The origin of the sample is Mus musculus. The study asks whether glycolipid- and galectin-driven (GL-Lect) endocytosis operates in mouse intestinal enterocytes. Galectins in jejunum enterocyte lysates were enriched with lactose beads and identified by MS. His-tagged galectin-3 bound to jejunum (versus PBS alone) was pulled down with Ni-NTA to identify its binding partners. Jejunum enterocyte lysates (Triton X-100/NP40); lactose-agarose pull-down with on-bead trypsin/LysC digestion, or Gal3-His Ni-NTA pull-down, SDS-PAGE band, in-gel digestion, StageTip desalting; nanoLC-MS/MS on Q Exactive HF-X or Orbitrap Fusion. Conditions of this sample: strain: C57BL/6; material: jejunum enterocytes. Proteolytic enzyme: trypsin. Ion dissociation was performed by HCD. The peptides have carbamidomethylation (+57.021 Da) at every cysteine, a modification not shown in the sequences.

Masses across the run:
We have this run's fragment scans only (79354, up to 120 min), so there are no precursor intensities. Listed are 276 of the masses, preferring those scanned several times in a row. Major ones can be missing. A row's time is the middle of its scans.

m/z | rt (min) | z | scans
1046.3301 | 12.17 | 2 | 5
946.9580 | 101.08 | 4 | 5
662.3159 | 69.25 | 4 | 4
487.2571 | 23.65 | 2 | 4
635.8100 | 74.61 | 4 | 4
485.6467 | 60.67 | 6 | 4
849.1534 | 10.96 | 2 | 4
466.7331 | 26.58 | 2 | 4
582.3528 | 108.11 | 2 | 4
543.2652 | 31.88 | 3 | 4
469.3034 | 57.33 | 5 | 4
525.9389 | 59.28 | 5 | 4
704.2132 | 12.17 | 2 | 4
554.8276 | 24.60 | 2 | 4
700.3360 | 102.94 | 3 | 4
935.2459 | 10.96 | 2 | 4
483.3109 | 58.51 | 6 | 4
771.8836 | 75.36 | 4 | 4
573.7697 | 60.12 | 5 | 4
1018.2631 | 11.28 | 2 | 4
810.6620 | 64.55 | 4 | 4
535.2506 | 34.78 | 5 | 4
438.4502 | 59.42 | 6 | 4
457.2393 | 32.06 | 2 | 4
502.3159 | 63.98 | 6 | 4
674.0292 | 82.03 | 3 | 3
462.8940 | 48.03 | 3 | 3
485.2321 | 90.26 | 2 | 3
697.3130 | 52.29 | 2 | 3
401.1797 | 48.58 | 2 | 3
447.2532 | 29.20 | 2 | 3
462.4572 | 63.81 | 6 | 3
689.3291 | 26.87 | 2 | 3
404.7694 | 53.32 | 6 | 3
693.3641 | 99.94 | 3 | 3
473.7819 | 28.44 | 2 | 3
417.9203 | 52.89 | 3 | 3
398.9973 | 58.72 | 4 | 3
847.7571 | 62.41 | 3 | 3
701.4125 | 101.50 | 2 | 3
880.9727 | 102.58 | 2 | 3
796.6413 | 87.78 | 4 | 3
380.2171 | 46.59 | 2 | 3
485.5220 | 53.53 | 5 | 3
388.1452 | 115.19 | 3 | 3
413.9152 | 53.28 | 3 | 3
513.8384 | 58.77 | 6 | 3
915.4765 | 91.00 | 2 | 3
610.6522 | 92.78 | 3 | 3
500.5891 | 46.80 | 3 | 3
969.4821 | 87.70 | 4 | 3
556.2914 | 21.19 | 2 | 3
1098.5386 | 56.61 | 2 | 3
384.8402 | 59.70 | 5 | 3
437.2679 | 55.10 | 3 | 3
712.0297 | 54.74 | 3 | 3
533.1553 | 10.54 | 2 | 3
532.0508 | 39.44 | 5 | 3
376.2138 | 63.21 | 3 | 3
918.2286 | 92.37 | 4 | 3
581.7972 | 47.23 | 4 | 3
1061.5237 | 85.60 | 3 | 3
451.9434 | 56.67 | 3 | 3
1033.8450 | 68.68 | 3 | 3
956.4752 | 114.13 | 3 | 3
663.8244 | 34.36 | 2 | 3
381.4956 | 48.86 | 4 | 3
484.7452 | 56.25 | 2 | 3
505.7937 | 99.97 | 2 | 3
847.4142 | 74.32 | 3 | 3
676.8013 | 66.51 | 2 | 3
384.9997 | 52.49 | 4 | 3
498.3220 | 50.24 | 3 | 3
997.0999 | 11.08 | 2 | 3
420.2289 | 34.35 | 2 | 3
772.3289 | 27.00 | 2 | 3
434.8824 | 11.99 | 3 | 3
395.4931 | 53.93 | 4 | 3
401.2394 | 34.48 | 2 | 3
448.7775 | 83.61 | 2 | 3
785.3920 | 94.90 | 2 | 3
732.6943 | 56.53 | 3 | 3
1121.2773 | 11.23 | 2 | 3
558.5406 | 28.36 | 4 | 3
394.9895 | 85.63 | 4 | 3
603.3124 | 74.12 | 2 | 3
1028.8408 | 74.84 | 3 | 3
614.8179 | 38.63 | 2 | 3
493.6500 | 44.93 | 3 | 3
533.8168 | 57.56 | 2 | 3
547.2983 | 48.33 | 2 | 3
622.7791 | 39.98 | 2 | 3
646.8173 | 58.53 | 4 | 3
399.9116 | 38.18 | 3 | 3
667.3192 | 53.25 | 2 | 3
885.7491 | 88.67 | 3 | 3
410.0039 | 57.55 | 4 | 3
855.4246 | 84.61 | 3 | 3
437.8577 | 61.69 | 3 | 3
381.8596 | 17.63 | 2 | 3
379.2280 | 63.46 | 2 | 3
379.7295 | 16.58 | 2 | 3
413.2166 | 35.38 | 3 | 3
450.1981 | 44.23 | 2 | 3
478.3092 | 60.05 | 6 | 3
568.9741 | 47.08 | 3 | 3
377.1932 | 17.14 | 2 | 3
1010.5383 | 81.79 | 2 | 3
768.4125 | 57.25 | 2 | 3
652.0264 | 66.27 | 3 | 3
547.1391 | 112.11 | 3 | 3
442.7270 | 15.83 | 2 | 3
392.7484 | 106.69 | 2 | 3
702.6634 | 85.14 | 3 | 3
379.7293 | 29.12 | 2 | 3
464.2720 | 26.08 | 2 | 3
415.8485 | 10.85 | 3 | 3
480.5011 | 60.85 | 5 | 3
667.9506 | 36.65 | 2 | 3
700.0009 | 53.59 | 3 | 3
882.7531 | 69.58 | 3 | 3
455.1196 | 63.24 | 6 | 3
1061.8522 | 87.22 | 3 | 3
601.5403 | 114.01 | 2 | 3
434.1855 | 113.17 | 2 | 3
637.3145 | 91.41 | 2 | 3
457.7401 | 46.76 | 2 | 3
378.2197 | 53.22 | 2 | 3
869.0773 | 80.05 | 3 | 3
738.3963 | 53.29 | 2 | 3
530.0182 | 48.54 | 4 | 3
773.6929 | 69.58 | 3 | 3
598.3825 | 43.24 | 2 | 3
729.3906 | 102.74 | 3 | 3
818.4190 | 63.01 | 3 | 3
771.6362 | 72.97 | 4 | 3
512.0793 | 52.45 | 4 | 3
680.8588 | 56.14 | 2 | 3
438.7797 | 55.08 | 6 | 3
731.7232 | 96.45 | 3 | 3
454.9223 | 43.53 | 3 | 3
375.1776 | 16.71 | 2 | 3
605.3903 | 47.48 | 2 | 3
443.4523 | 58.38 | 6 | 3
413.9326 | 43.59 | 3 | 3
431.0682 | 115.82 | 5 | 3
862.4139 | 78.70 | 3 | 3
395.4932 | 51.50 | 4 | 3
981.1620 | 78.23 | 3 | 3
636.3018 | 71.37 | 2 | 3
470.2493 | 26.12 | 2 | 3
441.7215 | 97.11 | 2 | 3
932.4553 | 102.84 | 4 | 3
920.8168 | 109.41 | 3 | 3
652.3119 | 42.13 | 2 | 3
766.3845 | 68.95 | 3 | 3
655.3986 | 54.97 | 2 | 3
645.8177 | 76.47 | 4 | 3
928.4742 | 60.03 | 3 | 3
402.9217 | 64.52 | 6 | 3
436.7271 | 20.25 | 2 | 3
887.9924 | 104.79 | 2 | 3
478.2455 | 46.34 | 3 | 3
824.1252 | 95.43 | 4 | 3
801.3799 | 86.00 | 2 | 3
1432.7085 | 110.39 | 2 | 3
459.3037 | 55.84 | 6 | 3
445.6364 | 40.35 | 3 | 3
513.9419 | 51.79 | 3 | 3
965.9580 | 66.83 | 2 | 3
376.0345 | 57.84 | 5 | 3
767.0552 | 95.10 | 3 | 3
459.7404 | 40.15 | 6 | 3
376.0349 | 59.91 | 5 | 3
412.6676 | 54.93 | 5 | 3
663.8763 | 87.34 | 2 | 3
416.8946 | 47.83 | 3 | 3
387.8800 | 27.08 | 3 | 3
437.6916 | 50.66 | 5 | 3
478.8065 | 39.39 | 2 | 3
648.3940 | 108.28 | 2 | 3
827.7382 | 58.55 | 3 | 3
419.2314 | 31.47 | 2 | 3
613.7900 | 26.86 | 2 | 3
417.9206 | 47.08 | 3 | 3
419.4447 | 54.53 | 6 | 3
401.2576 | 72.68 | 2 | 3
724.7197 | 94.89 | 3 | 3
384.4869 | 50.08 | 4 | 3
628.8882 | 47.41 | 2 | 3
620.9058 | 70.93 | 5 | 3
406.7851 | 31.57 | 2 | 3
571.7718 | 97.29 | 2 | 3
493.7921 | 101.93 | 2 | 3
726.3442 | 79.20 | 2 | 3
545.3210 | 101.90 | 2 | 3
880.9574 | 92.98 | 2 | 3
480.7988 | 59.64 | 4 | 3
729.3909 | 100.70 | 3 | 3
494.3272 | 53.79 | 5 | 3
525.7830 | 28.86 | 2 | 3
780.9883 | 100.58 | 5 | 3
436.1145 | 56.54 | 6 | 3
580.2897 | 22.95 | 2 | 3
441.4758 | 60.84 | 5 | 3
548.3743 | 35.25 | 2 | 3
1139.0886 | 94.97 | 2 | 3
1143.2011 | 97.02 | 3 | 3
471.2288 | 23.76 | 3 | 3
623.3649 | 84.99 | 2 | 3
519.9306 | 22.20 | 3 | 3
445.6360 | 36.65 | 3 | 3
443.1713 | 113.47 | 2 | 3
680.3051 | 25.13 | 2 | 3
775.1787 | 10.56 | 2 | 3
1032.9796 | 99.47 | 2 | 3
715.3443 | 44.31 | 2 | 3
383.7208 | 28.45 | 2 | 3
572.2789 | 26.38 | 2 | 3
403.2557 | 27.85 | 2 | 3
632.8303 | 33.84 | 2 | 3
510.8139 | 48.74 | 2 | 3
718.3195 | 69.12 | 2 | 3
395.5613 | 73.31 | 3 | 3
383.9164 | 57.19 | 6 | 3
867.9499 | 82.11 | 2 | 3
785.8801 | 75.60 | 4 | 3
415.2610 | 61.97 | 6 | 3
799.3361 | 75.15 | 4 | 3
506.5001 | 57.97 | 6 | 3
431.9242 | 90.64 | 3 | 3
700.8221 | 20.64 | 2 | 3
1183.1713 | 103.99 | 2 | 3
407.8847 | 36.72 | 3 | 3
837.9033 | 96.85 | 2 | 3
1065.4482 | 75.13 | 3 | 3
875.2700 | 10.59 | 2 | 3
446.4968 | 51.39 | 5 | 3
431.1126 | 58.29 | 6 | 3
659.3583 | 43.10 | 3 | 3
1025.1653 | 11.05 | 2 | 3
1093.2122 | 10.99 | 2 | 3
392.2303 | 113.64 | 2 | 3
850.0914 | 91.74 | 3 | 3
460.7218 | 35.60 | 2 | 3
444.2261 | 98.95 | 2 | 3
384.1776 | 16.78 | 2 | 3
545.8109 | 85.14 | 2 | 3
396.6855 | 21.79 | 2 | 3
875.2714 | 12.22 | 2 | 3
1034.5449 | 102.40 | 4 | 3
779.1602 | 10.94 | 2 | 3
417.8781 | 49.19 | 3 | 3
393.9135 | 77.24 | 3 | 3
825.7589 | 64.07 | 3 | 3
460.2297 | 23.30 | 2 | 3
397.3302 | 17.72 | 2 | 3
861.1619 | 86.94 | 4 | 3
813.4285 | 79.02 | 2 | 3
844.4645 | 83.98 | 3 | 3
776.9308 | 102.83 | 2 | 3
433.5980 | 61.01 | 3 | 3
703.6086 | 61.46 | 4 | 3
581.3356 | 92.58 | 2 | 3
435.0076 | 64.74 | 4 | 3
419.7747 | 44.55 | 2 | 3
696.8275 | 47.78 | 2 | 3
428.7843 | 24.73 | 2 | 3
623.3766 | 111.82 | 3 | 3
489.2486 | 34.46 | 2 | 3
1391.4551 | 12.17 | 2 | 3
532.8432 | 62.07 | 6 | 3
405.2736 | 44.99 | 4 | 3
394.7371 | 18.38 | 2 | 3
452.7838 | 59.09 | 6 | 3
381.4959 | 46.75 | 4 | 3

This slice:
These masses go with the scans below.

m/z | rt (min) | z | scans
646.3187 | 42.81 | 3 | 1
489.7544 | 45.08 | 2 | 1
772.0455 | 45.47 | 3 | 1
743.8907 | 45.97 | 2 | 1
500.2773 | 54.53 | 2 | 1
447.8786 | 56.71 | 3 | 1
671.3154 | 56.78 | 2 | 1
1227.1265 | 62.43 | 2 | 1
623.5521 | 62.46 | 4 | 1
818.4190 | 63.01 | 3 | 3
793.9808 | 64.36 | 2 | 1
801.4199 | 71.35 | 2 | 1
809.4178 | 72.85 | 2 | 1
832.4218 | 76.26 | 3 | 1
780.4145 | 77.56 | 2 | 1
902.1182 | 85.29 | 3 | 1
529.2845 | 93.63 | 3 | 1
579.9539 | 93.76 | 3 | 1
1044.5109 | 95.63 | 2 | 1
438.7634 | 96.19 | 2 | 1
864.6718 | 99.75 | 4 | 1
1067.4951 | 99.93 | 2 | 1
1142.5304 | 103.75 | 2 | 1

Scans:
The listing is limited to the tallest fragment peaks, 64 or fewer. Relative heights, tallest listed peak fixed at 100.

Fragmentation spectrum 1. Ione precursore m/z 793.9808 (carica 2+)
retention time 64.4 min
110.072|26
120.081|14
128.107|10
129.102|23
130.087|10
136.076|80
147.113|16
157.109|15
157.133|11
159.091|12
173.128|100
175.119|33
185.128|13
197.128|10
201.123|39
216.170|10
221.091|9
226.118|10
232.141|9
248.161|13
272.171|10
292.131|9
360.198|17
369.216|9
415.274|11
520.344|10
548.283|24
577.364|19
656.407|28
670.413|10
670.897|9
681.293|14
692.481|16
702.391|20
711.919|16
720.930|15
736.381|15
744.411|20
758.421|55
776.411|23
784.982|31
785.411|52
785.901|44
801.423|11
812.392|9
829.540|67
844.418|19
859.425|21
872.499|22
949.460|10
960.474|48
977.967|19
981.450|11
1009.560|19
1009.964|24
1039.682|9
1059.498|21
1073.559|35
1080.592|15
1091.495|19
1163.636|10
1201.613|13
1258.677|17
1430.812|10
Interpreted peaks: y1 147.113, y2 248.161, y5 548.283, y7 758.421, b6 692.481, b7 829.540, b7^2 415.274, b9 1039.682, b9^2 520.344, b11^2 577.364, b13^2 720.930, y1-H2O 129.102, y1-NH3 130.087, b13-H2O^2 711.919, p-H2O^2 784.982, immonium H 110.072, immonium W 159.091
Ranking:
#1 RPVLLLHPLGGWTK - good
Probably mixed in: ALTTQLTDAELAQGR, 2+, precursor 794.42. Ions: y1 175.119, b2 185.128, y2 232.141, y3 360.198, y8 859.425, y9 960.474, y10 1073.559, y11 1201.613

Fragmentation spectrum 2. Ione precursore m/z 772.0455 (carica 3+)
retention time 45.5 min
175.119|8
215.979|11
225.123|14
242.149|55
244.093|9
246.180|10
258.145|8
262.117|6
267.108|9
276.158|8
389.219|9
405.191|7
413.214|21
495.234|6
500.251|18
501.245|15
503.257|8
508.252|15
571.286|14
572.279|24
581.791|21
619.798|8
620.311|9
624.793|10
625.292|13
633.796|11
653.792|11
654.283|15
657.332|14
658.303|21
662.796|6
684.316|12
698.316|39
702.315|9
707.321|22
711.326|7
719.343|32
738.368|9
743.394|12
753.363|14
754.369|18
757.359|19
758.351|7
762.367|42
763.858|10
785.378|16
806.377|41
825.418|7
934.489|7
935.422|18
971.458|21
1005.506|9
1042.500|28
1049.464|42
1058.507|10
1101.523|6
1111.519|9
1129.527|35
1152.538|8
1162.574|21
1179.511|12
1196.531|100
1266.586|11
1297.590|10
Interpreted peaks: y8 934.489, y10 1162.574, y10^2 581.791, y19^2 1058.507, b8^2 405.191, b11 1152.538, b10-H2O 1005.506, b10-H2O^2 503.257, a3 258.145
Ranking:
#1 TPSVESHALTEPMEDKNISTK - tentative

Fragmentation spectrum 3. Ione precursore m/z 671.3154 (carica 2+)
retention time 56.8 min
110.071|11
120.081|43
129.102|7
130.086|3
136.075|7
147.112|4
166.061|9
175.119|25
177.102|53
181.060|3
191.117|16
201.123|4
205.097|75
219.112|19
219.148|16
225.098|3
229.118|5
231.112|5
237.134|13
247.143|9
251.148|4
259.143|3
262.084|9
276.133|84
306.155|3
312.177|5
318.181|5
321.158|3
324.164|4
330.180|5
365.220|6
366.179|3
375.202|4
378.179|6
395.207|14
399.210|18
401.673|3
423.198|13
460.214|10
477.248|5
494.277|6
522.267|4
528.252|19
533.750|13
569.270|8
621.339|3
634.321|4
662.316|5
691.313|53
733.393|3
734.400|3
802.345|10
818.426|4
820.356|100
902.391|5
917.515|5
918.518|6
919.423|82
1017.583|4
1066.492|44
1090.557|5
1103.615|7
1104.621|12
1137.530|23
Interpreted peaks: y1 175.119, y2 312.177, y3 399.210, y4 528.252, y5 691.313, y6 820.356, y7 919.423, y7^2 460.214, y8 1066.492, y8^2 533.750, y9 1137.530, y9^2 569.270, b2 205.097, b3 276.133, b4 423.198, b5 522.267, y6-H2O 802.345, y6-H2O^2 401.673, y7-NH3 902.391, a2 177.102, a4 395.207, a5 494.277, FA-CO internal 191.117, VE-CO internal 201.123, FA internal 219.112, FV-CO internal 219.148, SH internal 225.098, VE internal 229.118, FV internal 247.143, AFV internal 318.181, FAF internal 366.179, immonium H 110.071, immonium F 120.081, immonium Y 136.075
Ranking:
#1 GFAFVEYESHR - firm

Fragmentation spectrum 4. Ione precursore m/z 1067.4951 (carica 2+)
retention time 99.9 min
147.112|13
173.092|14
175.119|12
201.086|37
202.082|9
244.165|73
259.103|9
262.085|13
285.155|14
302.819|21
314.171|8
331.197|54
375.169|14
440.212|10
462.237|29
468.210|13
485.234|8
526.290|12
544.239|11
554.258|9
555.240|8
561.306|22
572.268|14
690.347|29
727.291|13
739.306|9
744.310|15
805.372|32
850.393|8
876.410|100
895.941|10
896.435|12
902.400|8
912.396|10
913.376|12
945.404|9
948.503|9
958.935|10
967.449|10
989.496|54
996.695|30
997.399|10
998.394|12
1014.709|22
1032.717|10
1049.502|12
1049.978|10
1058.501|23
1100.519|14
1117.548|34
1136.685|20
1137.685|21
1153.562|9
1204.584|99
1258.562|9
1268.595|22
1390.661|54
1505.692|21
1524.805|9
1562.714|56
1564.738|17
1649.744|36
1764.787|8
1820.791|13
Interpreted peaks: y1 147.112, y2 244.165, y3 331.197, y4 462.237, y5 561.306, y6 690.347, y7 805.372, y8 876.410, y9 989.496, y10 1117.548, y11 1204.584, y12 1390.661, y13 1505.692, y14 1562.714, y15 1649.744, y17 1820.791, y18^2 967.449, b2 201.086, b3 314.171, b5 485.234, b6 572.268, b8 744.310, b12 1258.562, y10-NH3 1100.519, y17-NH3^2 902.400, y18-NH3^2 958.935, b5-NH3 468.210, b6-H2O 554.258, b6-NH3 555.240, b8-NH3 727.291, a2 173.092, NS internal 202.082, GNS internal 259.103, LGN internal 285.155
Ranking:
#1 AELGNSGDWSQIADEVMSPK - firm

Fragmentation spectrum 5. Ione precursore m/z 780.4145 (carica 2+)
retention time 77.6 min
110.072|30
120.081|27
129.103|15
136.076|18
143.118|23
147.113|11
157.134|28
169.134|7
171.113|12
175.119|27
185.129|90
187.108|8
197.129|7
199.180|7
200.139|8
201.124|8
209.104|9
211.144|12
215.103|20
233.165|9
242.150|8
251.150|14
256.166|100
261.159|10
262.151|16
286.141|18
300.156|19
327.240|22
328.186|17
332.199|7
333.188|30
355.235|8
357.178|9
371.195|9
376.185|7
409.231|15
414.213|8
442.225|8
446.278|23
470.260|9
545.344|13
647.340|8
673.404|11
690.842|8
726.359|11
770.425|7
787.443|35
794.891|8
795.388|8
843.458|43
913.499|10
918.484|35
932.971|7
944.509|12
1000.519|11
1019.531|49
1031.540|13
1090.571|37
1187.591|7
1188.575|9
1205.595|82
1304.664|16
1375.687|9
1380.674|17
Interpreted peaks: y1 175.119, y2 262.151, y3 333.188, y5 545.344, y6 673.404, y7 787.443, y8 918.484, y9 1019.531, y10 1090.571, y11 1205.595, y12 1304.664, b2 185.129, b3 256.166, b4 355.235, b5 470.260, y11-H2O 1187.591, y11-NH3 1188.575, a2 157.134, a4 327.240, AV-CO internal 143.118, AV internal 171.113, VD-CO internal 187.108, VD internal 215.103, AAV internal 242.150, AVD internal 286.141, AAVD internal 357.178
Ranking:
#1 LAAVDATMNQVLASR - firm

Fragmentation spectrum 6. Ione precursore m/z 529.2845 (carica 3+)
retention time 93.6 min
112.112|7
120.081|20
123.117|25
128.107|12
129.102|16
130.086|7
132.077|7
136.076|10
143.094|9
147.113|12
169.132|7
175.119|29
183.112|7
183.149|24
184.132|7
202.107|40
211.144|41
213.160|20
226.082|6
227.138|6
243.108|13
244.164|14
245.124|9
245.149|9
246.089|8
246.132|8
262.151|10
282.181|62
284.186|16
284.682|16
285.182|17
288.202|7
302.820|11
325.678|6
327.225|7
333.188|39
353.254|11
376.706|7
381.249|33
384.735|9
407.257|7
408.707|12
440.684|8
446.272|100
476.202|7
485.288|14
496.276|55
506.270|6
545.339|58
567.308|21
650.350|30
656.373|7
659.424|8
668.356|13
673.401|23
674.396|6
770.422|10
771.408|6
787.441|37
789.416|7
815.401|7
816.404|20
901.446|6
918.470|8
Relative to scan 5, this peptide measures about 26.02 Da heavier. Shared peaks include scan 5's y1, y2, y3, y5, y6 and y7. Moved by the same mass: scan 5's b2 to 211.144, b3 to 282.181, b4 to 381.249, b5 to 496.276.
Interpreted peaks: y1 175.119, y2 262.151, y3 333.188, y4 446.272, y5 545.339, y6 673.401, y7 787.441, b2 211.144, b3 282.181, b4 381.249, b5 496.276, b6 567.308, b7 668.356, y2-NH3 245.124, y6-NH3 656.373, y7-NH3 770.422, y8-NH3 901.446, b7-H2O 650.350, a1 112.112, a2 183.149, a4 353.254, VL internal 213.160, NQ internal 243.108, MN internal 246.089
Ranking:
#1 [+26.0157]-LAAVDATMNQVLASR - good

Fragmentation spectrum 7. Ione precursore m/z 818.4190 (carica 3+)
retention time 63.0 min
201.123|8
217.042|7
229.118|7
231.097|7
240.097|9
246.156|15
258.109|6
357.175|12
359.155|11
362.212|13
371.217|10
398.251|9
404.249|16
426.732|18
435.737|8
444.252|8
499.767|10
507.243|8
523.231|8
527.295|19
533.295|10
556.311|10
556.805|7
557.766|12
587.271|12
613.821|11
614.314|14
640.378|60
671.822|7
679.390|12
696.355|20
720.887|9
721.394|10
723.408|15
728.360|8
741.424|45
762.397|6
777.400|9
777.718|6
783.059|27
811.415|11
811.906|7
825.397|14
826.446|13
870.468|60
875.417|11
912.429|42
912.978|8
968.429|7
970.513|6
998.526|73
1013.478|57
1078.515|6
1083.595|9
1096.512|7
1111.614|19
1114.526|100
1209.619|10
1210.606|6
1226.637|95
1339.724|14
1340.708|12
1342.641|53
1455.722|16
Interpreted peaks: y3 404.249, y4 533.295, y5 696.355, y6 825.397, y7 912.429, y8 1013.478, y8^2 507.243, y9 1114.526, y9^2 557.766, y10^2 614.314, y11 1342.641, y11^2 671.822, y12 1455.722, y12^2 728.360, b3 398.251, b4 527.295, b5 640.378, b6 741.424, b6^2 371.217, b7 870.468, b7^2 435.737, b8 998.526, b8^2 499.767, b9 1111.614, b9^2 556.311, b10 1226.637, b10^2 613.821, b11 1339.724, b12^2 720.887, y9-H2O 1096.512, b6-H2O 723.408, b6-H2O^2 362.212, b7-H2O^2 426.732, b10-NH3 1209.619, LD-CO internal 201.123, LD internal 229.118, TE internal 231.097, QE-H2O internal 240.097, QE internal 258.109, QLD internal 357.175, TEQ internal 359.155, b12^2 13C 721.394
Ranking:
#1 RIQEITEQLDITTSEYEKEK - firm

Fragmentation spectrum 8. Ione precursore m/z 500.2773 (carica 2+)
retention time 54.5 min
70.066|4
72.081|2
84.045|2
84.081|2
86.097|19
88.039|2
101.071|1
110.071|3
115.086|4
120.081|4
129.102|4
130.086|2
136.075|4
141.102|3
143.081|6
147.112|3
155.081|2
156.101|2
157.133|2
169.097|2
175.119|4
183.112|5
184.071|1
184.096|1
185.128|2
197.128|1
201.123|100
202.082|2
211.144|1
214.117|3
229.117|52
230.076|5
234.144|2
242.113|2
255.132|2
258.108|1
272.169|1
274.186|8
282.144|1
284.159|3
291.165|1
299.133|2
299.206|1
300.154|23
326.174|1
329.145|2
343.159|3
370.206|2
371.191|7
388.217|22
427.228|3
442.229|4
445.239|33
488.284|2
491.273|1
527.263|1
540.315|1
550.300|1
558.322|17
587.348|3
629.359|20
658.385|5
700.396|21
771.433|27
Interpreted peaks: y1 147.112, y2 234.144, y3 291.165, y4 388.217, y5 445.239, y6 558.322, y7 629.359, y8 700.396, y9 771.433, b2 229.117, b3 300.154, b4 371.191, b5 442.229, y1-H2O 129.102, y1-NH3 130.086, y4-H2O 370.206, y5-H2O 427.228, y5-H2O^2 214.117, y6-H2O 540.315, b3-H2O 282.144, a1 88.039, a2 201.123, p-H2O^2 491.273, AA-CO internal 115.086, AA internal 143.081, GP internal 155.081, LA-CO internal 157.133, LA internal 185.128, PGS internal 242.113, GPGS internal 299.133, immonium P 70.066, immonium K-NH3 84.081, immonium L/I 86.097
Ranking:
#1 DLAAALGPGSK - firm

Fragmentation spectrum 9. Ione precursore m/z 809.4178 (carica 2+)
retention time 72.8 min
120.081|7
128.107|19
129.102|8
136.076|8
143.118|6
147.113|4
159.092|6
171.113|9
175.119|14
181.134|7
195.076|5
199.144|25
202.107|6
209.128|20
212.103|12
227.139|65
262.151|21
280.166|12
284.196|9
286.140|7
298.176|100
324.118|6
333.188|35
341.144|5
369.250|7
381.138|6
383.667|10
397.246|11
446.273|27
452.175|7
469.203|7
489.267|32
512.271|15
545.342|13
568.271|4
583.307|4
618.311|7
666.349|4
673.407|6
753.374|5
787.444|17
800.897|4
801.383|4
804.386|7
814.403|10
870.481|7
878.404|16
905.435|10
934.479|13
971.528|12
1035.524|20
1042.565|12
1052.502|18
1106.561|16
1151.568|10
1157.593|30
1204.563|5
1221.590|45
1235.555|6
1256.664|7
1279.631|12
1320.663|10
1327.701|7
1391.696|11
Compared with scan 5, the neutral mass is about 58.01 Da heavier. Recurring here: scan 5's y1, y2, y3, y5 and y7.
Interpreted peaks: y1 175.119, y2 262.151, y3 333.188, y4 446.273, y5 545.342, y7 787.444, y8 934.479, y9 1035.524, y10 1106.561, y11 1221.590, y12 1320.663, y13 1391.696, b2 227.139, b3 298.176, b4 397.246, b5 512.271, b6 583.307, y8-CH4SO 870.481, y9-CH4SO 971.528, y10-CH4SO 1042.565, y11-CH4SO 1157.593, y11-NH3 1204.563, y12-CH4SO 1256.664, y13-CH4SO 1327.701, b2-H2O 209.128, b3-H2O 280.166, b7-H2O 666.349, a1 128.107, a2 199.144, a4 369.250, p-NH3^2 800.897, AV-CO internal 143.118, AV internal 171.113, VLA internal 284.196, AVD internal 286.140
Ranking:
#1 [+42.0106]-LAAVDATM[+15.9949]NQVLASR - good

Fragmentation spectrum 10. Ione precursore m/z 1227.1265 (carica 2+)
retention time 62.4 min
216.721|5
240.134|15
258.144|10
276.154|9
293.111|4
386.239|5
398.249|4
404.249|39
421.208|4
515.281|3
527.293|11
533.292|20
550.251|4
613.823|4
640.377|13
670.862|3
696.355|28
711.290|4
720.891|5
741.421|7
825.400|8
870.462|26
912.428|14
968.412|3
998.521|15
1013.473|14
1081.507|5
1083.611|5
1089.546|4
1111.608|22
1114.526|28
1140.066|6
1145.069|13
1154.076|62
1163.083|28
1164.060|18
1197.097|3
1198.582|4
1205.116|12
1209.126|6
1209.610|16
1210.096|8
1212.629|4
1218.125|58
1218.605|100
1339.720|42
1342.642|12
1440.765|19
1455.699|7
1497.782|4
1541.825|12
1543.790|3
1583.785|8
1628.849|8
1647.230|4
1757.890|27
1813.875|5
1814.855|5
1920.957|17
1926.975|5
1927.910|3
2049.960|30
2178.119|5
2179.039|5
Same neutral mass as scan 7, in a different charge state. Recurring here: that scan's y4, y5, y6, y7, y8, y9, y11 and y12.
Interpreted peaks: y2 276.154, y3 404.249, y4 533.292, y5 696.355, y6 825.400, y7 912.428, y8 1013.473, y9 1114.526, y11 1342.642, y12 1455.699, y13 1583.785, y15 1813.875, y16 1926.975, b3 398.249, b4 527.293, b5 640.377, b6 741.421, b7 870.462, b8 998.521, b9 1111.608, b10^2 613.823, b11 1339.720, b12 1440.765, b12^2 720.891, b13 1541.825, b14 1628.849, b15 1757.890, b16 1920.957, b17 2049.960, b18 2178.119, b18^2 1089.546, b19^2 1154.076, y2-H2O 258.144, y3-H2O 386.239, y4-H2O 515.281, y19-H2O^2 1140.066, b10-NH3 1209.610, b19-H2O^2 1145.069, a9 1083.611, p-H2O^2 1218.125, p-NH3^2 1218.605, EY internal 293.111, YEK internal 421.208, EYEK internal 550.251
Ranking:
#1 RIQEITEQLDITTSEYEKEK - firm

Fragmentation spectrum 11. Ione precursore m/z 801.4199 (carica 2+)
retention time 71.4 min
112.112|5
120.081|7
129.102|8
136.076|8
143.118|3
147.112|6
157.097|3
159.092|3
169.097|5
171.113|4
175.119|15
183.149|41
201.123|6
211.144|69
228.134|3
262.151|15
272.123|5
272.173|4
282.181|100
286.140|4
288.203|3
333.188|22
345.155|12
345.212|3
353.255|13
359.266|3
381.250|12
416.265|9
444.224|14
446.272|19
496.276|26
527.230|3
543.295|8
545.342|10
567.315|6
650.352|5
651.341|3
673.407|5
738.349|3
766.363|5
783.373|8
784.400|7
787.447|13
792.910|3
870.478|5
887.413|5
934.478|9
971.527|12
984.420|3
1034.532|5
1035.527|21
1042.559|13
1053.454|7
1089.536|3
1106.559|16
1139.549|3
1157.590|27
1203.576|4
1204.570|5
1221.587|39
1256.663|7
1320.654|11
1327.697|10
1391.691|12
Compared with scan 6, the neutral mass is about 15.99 Da heavier. The peaks in common include that scan's b5, b6, y1, y2, y3, y4, y5 and y7.
Interpreted peaks: y1 175.119, y2 262.151, y3 333.188, y4 446.272, y5 545.342, y7 787.447, y8 934.478, y9 1035.527, y10 1106.559, y11 1221.587, y12 1320.654, y13 1391.691, b2 211.144, b3 282.181, b4 381.250, b5 496.276, b6 567.315, y8-CH4SO 870.478, y9-CH4SO 971.527, y10-CH4SO 1042.559, y10-NH3 1089.536, y11-CH4SO 1157.590, y11-H2O 1203.576, y11-NH3 1204.570, y12-CH4SO 1256.663, y13-CH4SO 1327.697, b7-H2O 650.352, b11-NH3 1139.549, a1 112.112, a2 183.149, a4 353.255, p-NH3^2 792.910, AV-CO internal 143.118, AV internal 171.113, QV internal 228.134, AVD internal 286.140
Ranking:
#1 [+26.0157]-LAAVDATM[+15.9949]NQVLASR - good

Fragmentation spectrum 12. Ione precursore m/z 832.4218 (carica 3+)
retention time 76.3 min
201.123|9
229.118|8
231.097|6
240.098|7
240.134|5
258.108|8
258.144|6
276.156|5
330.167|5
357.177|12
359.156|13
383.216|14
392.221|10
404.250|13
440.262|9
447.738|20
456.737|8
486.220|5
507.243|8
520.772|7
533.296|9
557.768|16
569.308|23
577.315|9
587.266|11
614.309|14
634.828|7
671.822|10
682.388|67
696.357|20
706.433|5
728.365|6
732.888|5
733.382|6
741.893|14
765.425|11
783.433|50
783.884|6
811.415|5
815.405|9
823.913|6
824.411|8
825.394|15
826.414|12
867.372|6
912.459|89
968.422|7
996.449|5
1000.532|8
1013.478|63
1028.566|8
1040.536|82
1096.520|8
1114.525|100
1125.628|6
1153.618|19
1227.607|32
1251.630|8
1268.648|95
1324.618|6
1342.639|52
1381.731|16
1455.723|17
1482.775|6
Compared with scan 10, the neutral mass is about 42.01 Da heavier. Recurring here: scan 10's y3, y4, y5, y6, y8, y9, y11 and y12. Shifted by that mass: scan 10's b3 to 440.262, b4 to 569.308, b5 to 682.388, b6 to 783.433, b8 to 1040.536.
Interpreted peaks: y2 276.156, y3 404.250, y4 533.296, y5 696.357, y6 825.394, y8 1013.478, y8^2 507.243, y9 1114.525, y9^2 557.768, y10 1227.607, y10^2 614.309, y11 1342.639, y11^2 671.822, y12 1455.723, y12^2 728.365, b3 440.262, b4 569.308, b5 682.388, b6 783.433, b6^2 392.221, b8 1040.536, b8^2 520.772, b9 1153.618, b9^2 577.315, b10 1268.648, b10^2 634.828, b11 1381.731, b12 1482.775, b12^2 741.893, y2-H2O 258.144, y8-NH3 996.449, y9-H2O 1096.520, y11-H2O 1324.618, y13-NH3^2 783.884, b6-H2O 765.425, b6-H2O^2 383.216, b7-H2O^2 447.738, b10-NH3 1251.630, b12-H2O^2 732.888, b12-NH3^2 733.382, a9 1125.628, p-H2O^3 826.414, LD-CO internal 201.123, LD internal 229.118, TE internal 231.097, QE-H2O internal 240.098, QE internal 258.108, DIT internal 330.167, QLD internal 357.177, TEQ internal 359.156, EQLD internal 486.220
Ranking:
#1 [+42.0106]-RIQEITEQLDITTSEYEKEK - fair

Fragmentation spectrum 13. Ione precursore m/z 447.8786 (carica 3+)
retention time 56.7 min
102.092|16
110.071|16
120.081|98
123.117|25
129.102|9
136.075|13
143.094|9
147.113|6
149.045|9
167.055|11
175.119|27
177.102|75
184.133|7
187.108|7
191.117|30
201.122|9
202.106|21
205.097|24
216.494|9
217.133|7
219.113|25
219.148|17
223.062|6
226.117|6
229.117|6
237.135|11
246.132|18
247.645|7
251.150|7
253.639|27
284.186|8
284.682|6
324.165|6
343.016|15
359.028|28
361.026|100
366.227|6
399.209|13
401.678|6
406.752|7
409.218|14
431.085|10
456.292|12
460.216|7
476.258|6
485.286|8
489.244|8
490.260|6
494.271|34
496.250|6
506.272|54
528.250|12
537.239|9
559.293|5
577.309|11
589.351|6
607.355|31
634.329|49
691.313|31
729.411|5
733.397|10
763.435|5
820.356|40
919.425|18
Same neutral mass as scan 3, in a different charge state and at about the same time. Shared peaks include that scan's b2, y1, y3, y4, y5, y6, y7 and y7^2.
Interpreted peaks: y1 175.119, y3 399.209, y4 528.250, y5 691.313, y6 820.356, y7 919.425, y7^2 460.216, b2 205.097, y6-H2O^2 401.678, a2 177.102, immonium H 110.071, immonium F 120.081, immonium Y 136.075
Ranking:
#1 GFAFVEYESHR - firm

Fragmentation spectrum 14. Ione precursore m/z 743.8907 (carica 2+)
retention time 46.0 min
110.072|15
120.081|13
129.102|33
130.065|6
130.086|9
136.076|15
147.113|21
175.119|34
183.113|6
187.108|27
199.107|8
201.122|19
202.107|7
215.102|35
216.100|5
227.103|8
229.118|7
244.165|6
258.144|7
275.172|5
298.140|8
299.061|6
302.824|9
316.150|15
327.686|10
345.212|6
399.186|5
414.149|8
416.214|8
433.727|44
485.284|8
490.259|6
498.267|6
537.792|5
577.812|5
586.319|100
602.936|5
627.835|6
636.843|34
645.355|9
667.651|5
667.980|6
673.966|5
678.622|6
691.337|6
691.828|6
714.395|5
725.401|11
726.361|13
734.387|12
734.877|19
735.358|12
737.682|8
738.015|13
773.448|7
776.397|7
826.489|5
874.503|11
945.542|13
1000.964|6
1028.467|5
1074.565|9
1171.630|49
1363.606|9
Interpreted peaks: y1 175.119, y5 645.355, y6 773.448, y7 874.503, y8 945.542, y9^2 537.792, y10 1171.630, y10^2 586.319, y11^2 636.843, b2 215.102, b3 316.150, y11-H2O^2 627.835, b3-H2O 298.140, a2 187.108, VT-H2O internal 183.113, TP internal 199.107, VT internal 201.122, PE internal 227.103, EV internal 229.118, KE internal 258.144, TPEA internal 399.186
Ranking:
#1 DVTPEATKEVIER - firm

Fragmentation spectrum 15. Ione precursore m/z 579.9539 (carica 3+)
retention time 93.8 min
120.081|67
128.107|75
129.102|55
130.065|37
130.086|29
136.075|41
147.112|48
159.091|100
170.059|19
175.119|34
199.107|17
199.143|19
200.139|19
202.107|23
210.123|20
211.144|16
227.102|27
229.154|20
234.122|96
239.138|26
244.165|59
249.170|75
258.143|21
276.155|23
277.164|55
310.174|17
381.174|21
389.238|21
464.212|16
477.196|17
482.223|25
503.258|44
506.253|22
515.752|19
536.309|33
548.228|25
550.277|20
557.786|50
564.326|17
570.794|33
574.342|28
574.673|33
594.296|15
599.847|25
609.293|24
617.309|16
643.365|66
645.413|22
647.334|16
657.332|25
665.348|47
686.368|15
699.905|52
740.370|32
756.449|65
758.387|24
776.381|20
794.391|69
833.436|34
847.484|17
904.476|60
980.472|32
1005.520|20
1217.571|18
Interpreted peaks: y1 147.112, y2 276.155, y3 389.238, y4 536.309, y5 665.348, y6 794.391, y7 980.472, b2 277.164, b4 503.258, b6 657.332, b7 758.387, y1-H2O 129.102, y1-NH3 130.086, y2-H2O 258.143, y5-H2O 647.334, y6-H2O 776.381, y7-NH3^2 482.223, y10-H2O 1217.571, y10-H2O^2 609.293, b7-H2O 740.370, a2 249.170, PEPG internal 381.174, immonium F 120.081, immonium W 159.091
Ranking:
#1 [+26.0157]-IHPEPGTWEEFLEK - good

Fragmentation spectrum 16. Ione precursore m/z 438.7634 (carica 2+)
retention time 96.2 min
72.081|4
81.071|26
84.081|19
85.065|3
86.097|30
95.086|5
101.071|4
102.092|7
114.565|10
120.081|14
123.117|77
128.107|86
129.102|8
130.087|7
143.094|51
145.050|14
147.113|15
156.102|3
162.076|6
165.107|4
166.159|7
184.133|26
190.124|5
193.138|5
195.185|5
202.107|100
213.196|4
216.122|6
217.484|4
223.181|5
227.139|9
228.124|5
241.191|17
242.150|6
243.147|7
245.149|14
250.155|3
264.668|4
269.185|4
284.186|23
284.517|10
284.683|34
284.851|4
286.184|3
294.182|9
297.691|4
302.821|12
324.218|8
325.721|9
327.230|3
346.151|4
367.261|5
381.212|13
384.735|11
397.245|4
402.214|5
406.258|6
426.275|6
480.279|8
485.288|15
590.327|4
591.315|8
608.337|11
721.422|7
Interpreted peaks: y1 147.113, y2 294.182, y3 381.212, y4 480.279, y5 608.337, y6 721.422, b1 156.102, b2 269.185, b3 397.245, y1-H2O 129.102, y1-NH3 130.087, y5-H2O 590.327, y5-NH3 591.315, a1 128.107, a2 241.191, immonium V 72.081, immonium K-NH3 84.081, immonium L/I 86.097, immonium Q 101.071, immonium F 120.081
Ranking:
#1 [+42.0106]-ILQVSFK - fair

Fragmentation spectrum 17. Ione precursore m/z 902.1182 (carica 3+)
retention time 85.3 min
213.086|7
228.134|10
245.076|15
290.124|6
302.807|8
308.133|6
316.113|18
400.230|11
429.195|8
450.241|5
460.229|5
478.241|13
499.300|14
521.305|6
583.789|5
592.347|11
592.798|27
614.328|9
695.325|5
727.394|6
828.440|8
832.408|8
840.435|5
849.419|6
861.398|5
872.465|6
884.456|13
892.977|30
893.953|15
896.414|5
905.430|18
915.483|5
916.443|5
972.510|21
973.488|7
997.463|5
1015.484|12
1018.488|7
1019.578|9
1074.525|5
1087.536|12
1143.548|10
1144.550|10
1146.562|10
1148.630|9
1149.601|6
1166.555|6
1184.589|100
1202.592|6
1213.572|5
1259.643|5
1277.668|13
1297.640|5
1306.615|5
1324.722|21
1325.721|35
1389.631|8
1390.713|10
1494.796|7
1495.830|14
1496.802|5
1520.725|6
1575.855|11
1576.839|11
Interpreted peaks: y4 400.230, y5 499.300, y6 614.328, y9 915.483, y10 972.510, y11 1087.536, y12 1184.589, y12^2 592.798, b2 245.076, b3 316.113, b4 429.195, b9 1015.484, b10 1143.548, b11 1306.615, b13 1520.725, y10-NH3^2 478.241, y12-H2O^2 583.789, b12-H2O 1389.631, b12-H2O^2 695.325, b21-NH3^2 1144.550, PD internal 213.086, VQ internal 228.134
Ranking:
#1 DEALETEKVQYTLPDGSTLDVGPAR - firm

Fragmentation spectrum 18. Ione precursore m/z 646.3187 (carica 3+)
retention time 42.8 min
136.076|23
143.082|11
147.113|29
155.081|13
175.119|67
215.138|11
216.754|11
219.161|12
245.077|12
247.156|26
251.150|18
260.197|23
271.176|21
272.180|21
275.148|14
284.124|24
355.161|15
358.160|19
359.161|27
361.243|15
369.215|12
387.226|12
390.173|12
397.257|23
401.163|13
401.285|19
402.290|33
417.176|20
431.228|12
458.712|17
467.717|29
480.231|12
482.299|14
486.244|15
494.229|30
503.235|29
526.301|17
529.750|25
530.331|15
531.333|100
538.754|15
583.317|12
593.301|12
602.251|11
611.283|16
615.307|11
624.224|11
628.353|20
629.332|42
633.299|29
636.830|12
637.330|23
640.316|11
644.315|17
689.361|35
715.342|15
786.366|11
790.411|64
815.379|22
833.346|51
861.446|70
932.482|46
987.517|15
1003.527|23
Interpreted peaks: y1 147.113, y2 260.197, y3 397.257, y4 526.301, y5 689.361, y6 790.411, y7 861.446, y7^2 431.228, y8 932.482, y9 1003.527, b8^2 467.717, b9^2 503.235, b10^2 538.754, b2-H2O 275.148, b3-H2O 390.173, b5-H2O 633.299, b8-H2O^2 458.712, b9-H2O^2 494.229, b10-H2O^2 529.750, p-H2O^3 640.316, PGE internal 284.124, PGEA internal 355.161, immonium Y 136.076
Ranking:
#1 [+42.0106]-LHDKDPGEAAATYEHIK - tentative

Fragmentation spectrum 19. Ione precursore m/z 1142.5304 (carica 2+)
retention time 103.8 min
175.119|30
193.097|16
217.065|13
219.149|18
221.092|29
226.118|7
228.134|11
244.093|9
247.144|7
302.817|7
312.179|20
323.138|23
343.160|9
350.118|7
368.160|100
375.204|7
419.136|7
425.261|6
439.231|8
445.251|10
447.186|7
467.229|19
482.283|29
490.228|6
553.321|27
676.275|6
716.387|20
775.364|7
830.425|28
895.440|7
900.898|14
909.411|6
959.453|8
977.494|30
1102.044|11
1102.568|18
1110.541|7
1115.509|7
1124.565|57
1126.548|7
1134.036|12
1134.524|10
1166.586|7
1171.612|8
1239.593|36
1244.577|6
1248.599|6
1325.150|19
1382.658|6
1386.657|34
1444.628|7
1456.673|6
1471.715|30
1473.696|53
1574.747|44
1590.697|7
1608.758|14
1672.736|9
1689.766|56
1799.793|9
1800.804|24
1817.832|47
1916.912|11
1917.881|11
Interpreted peaks: y1 175.119, y2 312.179, y3 425.261, y4 482.283, y5 553.321, y6 716.387, y7 830.425, y8 977.494, y9 1124.565, y10 1239.593, y11 1386.657, y12 1473.696, y13 1574.747, y14 1689.766, y15 1817.832, y15^2 909.411, y16 1916.912, b2 221.092, b3 368.160, b4 467.229, y12-NH3 1456.673, y14-NH3 1672.736, y15-NH3 1800.804, y15-NH3^2 900.898, a2 193.097, a4 439.231, FV-CO internal 219.149, VQ internal 228.134, QD internal 244.093, FV internal 247.144, VQD internal 343.160, FVQ internal 375.204, FVQD internal 490.228
Ranking:
#1 GYFVQDTSFDFFNYAGLHR - firm

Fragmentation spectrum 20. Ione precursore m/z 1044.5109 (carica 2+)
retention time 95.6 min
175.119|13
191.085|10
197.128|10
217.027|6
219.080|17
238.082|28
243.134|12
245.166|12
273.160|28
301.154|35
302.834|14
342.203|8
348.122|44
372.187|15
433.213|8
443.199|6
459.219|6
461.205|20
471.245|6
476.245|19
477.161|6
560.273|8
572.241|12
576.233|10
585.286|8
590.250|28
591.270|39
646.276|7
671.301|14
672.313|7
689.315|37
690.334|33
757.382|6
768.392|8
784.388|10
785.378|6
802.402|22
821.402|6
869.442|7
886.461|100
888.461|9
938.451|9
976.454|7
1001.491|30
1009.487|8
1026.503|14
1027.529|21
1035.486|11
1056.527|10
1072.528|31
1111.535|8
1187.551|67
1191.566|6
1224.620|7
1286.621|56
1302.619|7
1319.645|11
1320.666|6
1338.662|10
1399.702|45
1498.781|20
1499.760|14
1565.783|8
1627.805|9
Interpreted peaks: y4 476.245, y5 591.270, y6 690.334, y8 886.461, y9 1001.491, y10 1072.528, y11 1187.551, y12 1286.621, y13 1399.702, y14 1498.781, y15 1627.805, b2 219.080, b3 348.122, b4 461.205, b5 590.250, b6 689.315, b7 802.402, y4-NH3 459.219, y8-NH3 869.442, b4-H2O 443.199, b5-H2O 572.241, b6-H2O 671.301, b7-H2O 784.388, a2 191.085, a4 433.213, PV internal 197.128, EI internal 243.134, IEV internal 342.203, EIEV internal 471.245
Ranking:
#1 SMEIEVLVDADPVVDNSQK - firm

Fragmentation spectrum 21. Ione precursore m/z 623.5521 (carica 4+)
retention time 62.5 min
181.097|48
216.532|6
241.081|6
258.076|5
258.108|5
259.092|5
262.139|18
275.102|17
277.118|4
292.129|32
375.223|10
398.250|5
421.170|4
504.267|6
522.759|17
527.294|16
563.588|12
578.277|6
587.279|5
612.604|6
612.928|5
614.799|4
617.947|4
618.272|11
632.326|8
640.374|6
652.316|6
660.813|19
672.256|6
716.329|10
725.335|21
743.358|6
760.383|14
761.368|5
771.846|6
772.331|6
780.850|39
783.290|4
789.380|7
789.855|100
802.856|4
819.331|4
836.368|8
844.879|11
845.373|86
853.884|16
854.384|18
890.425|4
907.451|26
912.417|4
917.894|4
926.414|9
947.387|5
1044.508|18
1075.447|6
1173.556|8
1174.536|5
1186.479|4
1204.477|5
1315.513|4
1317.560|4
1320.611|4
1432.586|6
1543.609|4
Interpreted peaks: no assignments
Ranking: unknown

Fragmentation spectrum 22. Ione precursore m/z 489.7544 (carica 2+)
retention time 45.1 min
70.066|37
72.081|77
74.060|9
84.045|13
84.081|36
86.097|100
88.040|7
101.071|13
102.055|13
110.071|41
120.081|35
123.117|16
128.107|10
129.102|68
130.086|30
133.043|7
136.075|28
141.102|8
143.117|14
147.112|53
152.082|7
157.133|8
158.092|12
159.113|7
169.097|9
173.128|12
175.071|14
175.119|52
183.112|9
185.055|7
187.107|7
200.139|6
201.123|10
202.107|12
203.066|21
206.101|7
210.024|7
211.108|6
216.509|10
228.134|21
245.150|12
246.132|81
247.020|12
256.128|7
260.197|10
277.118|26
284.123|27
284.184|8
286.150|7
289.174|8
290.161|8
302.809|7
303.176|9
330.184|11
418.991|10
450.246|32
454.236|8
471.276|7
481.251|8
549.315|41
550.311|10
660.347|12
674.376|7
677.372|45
Interpreted peaks: y1 175.119, y2 303.176, y3 450.246, y4 549.315, y5 677.372, b2 203.066, y1-NH3 158.092, y2-NH3 286.150, y5-NH3 660.347, b2-H2O 185.055, b3-H2O 284.123, a1 88.040, a2 175.071, immonium V 72.081, immonium Q-NH3 84.045, immonium Q 101.071, immonium F 120.081
Ranking:
#1 DSVQVFQR - firm

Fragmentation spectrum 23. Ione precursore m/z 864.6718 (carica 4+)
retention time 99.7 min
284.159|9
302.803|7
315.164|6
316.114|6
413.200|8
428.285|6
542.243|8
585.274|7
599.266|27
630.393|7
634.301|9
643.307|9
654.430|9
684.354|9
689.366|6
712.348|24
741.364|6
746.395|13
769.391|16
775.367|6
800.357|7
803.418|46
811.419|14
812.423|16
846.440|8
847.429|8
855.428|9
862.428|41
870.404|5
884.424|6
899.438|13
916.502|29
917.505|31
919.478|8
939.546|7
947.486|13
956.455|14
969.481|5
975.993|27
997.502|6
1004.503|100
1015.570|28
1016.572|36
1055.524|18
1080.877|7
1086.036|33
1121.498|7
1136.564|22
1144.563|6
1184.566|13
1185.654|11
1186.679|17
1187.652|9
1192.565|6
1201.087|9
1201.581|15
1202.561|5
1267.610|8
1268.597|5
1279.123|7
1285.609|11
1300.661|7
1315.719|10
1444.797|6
Interpreted peaks: y6 630.393, y13^2 769.391, y14^2 862.428, y16^2 947.486, y17^2 975.993, y18^2 1004.503, y19^2 1086.036, y20^2 1136.564, y21^2 1201.087, y23^2 1279.123, y29^3 1080.877, b3 315.164, b7 800.357, b8 899.438, b9 956.455, b10 1055.524, b11 1184.566, b12 1285.609, b12^2 643.307, y21-NH3^2 1192.565, b12-H2O 1267.610, b12-NH3 1268.597, b12-H2O^2 634.301, y21^2 13C 1201.581
Ranking:
#1 SQVGYHQVGVETYGGGIWSTWFDRDLTLAGR - good

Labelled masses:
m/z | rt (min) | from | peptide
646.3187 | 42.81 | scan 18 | [+42.0106]-LHDKDPGEAAATYEHIK (uncertain)
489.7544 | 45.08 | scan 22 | DSVQVFQR
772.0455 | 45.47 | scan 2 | TPSVESHALTEPMEDKNISTK (uncertain)
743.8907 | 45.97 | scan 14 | DVTPEATKEVIER
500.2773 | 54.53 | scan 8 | DLAAALGPGSK
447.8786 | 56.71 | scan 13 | GFAFVEYESHR
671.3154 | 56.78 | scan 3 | GFAFVEYESHR
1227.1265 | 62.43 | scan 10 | RIQEITEQLDITTSEYEKEK
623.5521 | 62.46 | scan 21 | unknown
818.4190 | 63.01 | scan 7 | RIQEITEQLDITTSEYEKEK
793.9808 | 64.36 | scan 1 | RPVLLLHPLGGWTK
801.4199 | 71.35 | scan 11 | [+26.0157]-LAAVDATM[+15.9949]NQVLASR
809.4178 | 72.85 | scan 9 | [+42.0106]-LAAVDATM[+15.9949]NQVLASR
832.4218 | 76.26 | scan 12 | [+42.0106]-RIQEITEQLDITTSEYEKEK (uncertain)
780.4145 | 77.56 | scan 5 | LAAVDATMNQVLASR
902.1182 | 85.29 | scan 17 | DEALETEKVQYTLPDGSTLDVGPAR
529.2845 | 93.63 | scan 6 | [+26.0157]-LAAVDATMNQVLASR
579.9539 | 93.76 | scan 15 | [+26.0157]-IHPEPGTWEEFLEK
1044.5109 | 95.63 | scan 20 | SMEIEVLVDADPVVDNSQK
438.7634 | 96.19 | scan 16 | [+42.0106]-ILQVSFK (uncertain)
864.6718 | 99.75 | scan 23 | SQVGYHQVGVETYGGGIWSTWFDRDLTLAGR
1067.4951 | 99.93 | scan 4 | AELGNSGDWSQIADEVMSPK
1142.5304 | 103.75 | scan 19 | GYFVQDTSFDFFNYAGLHR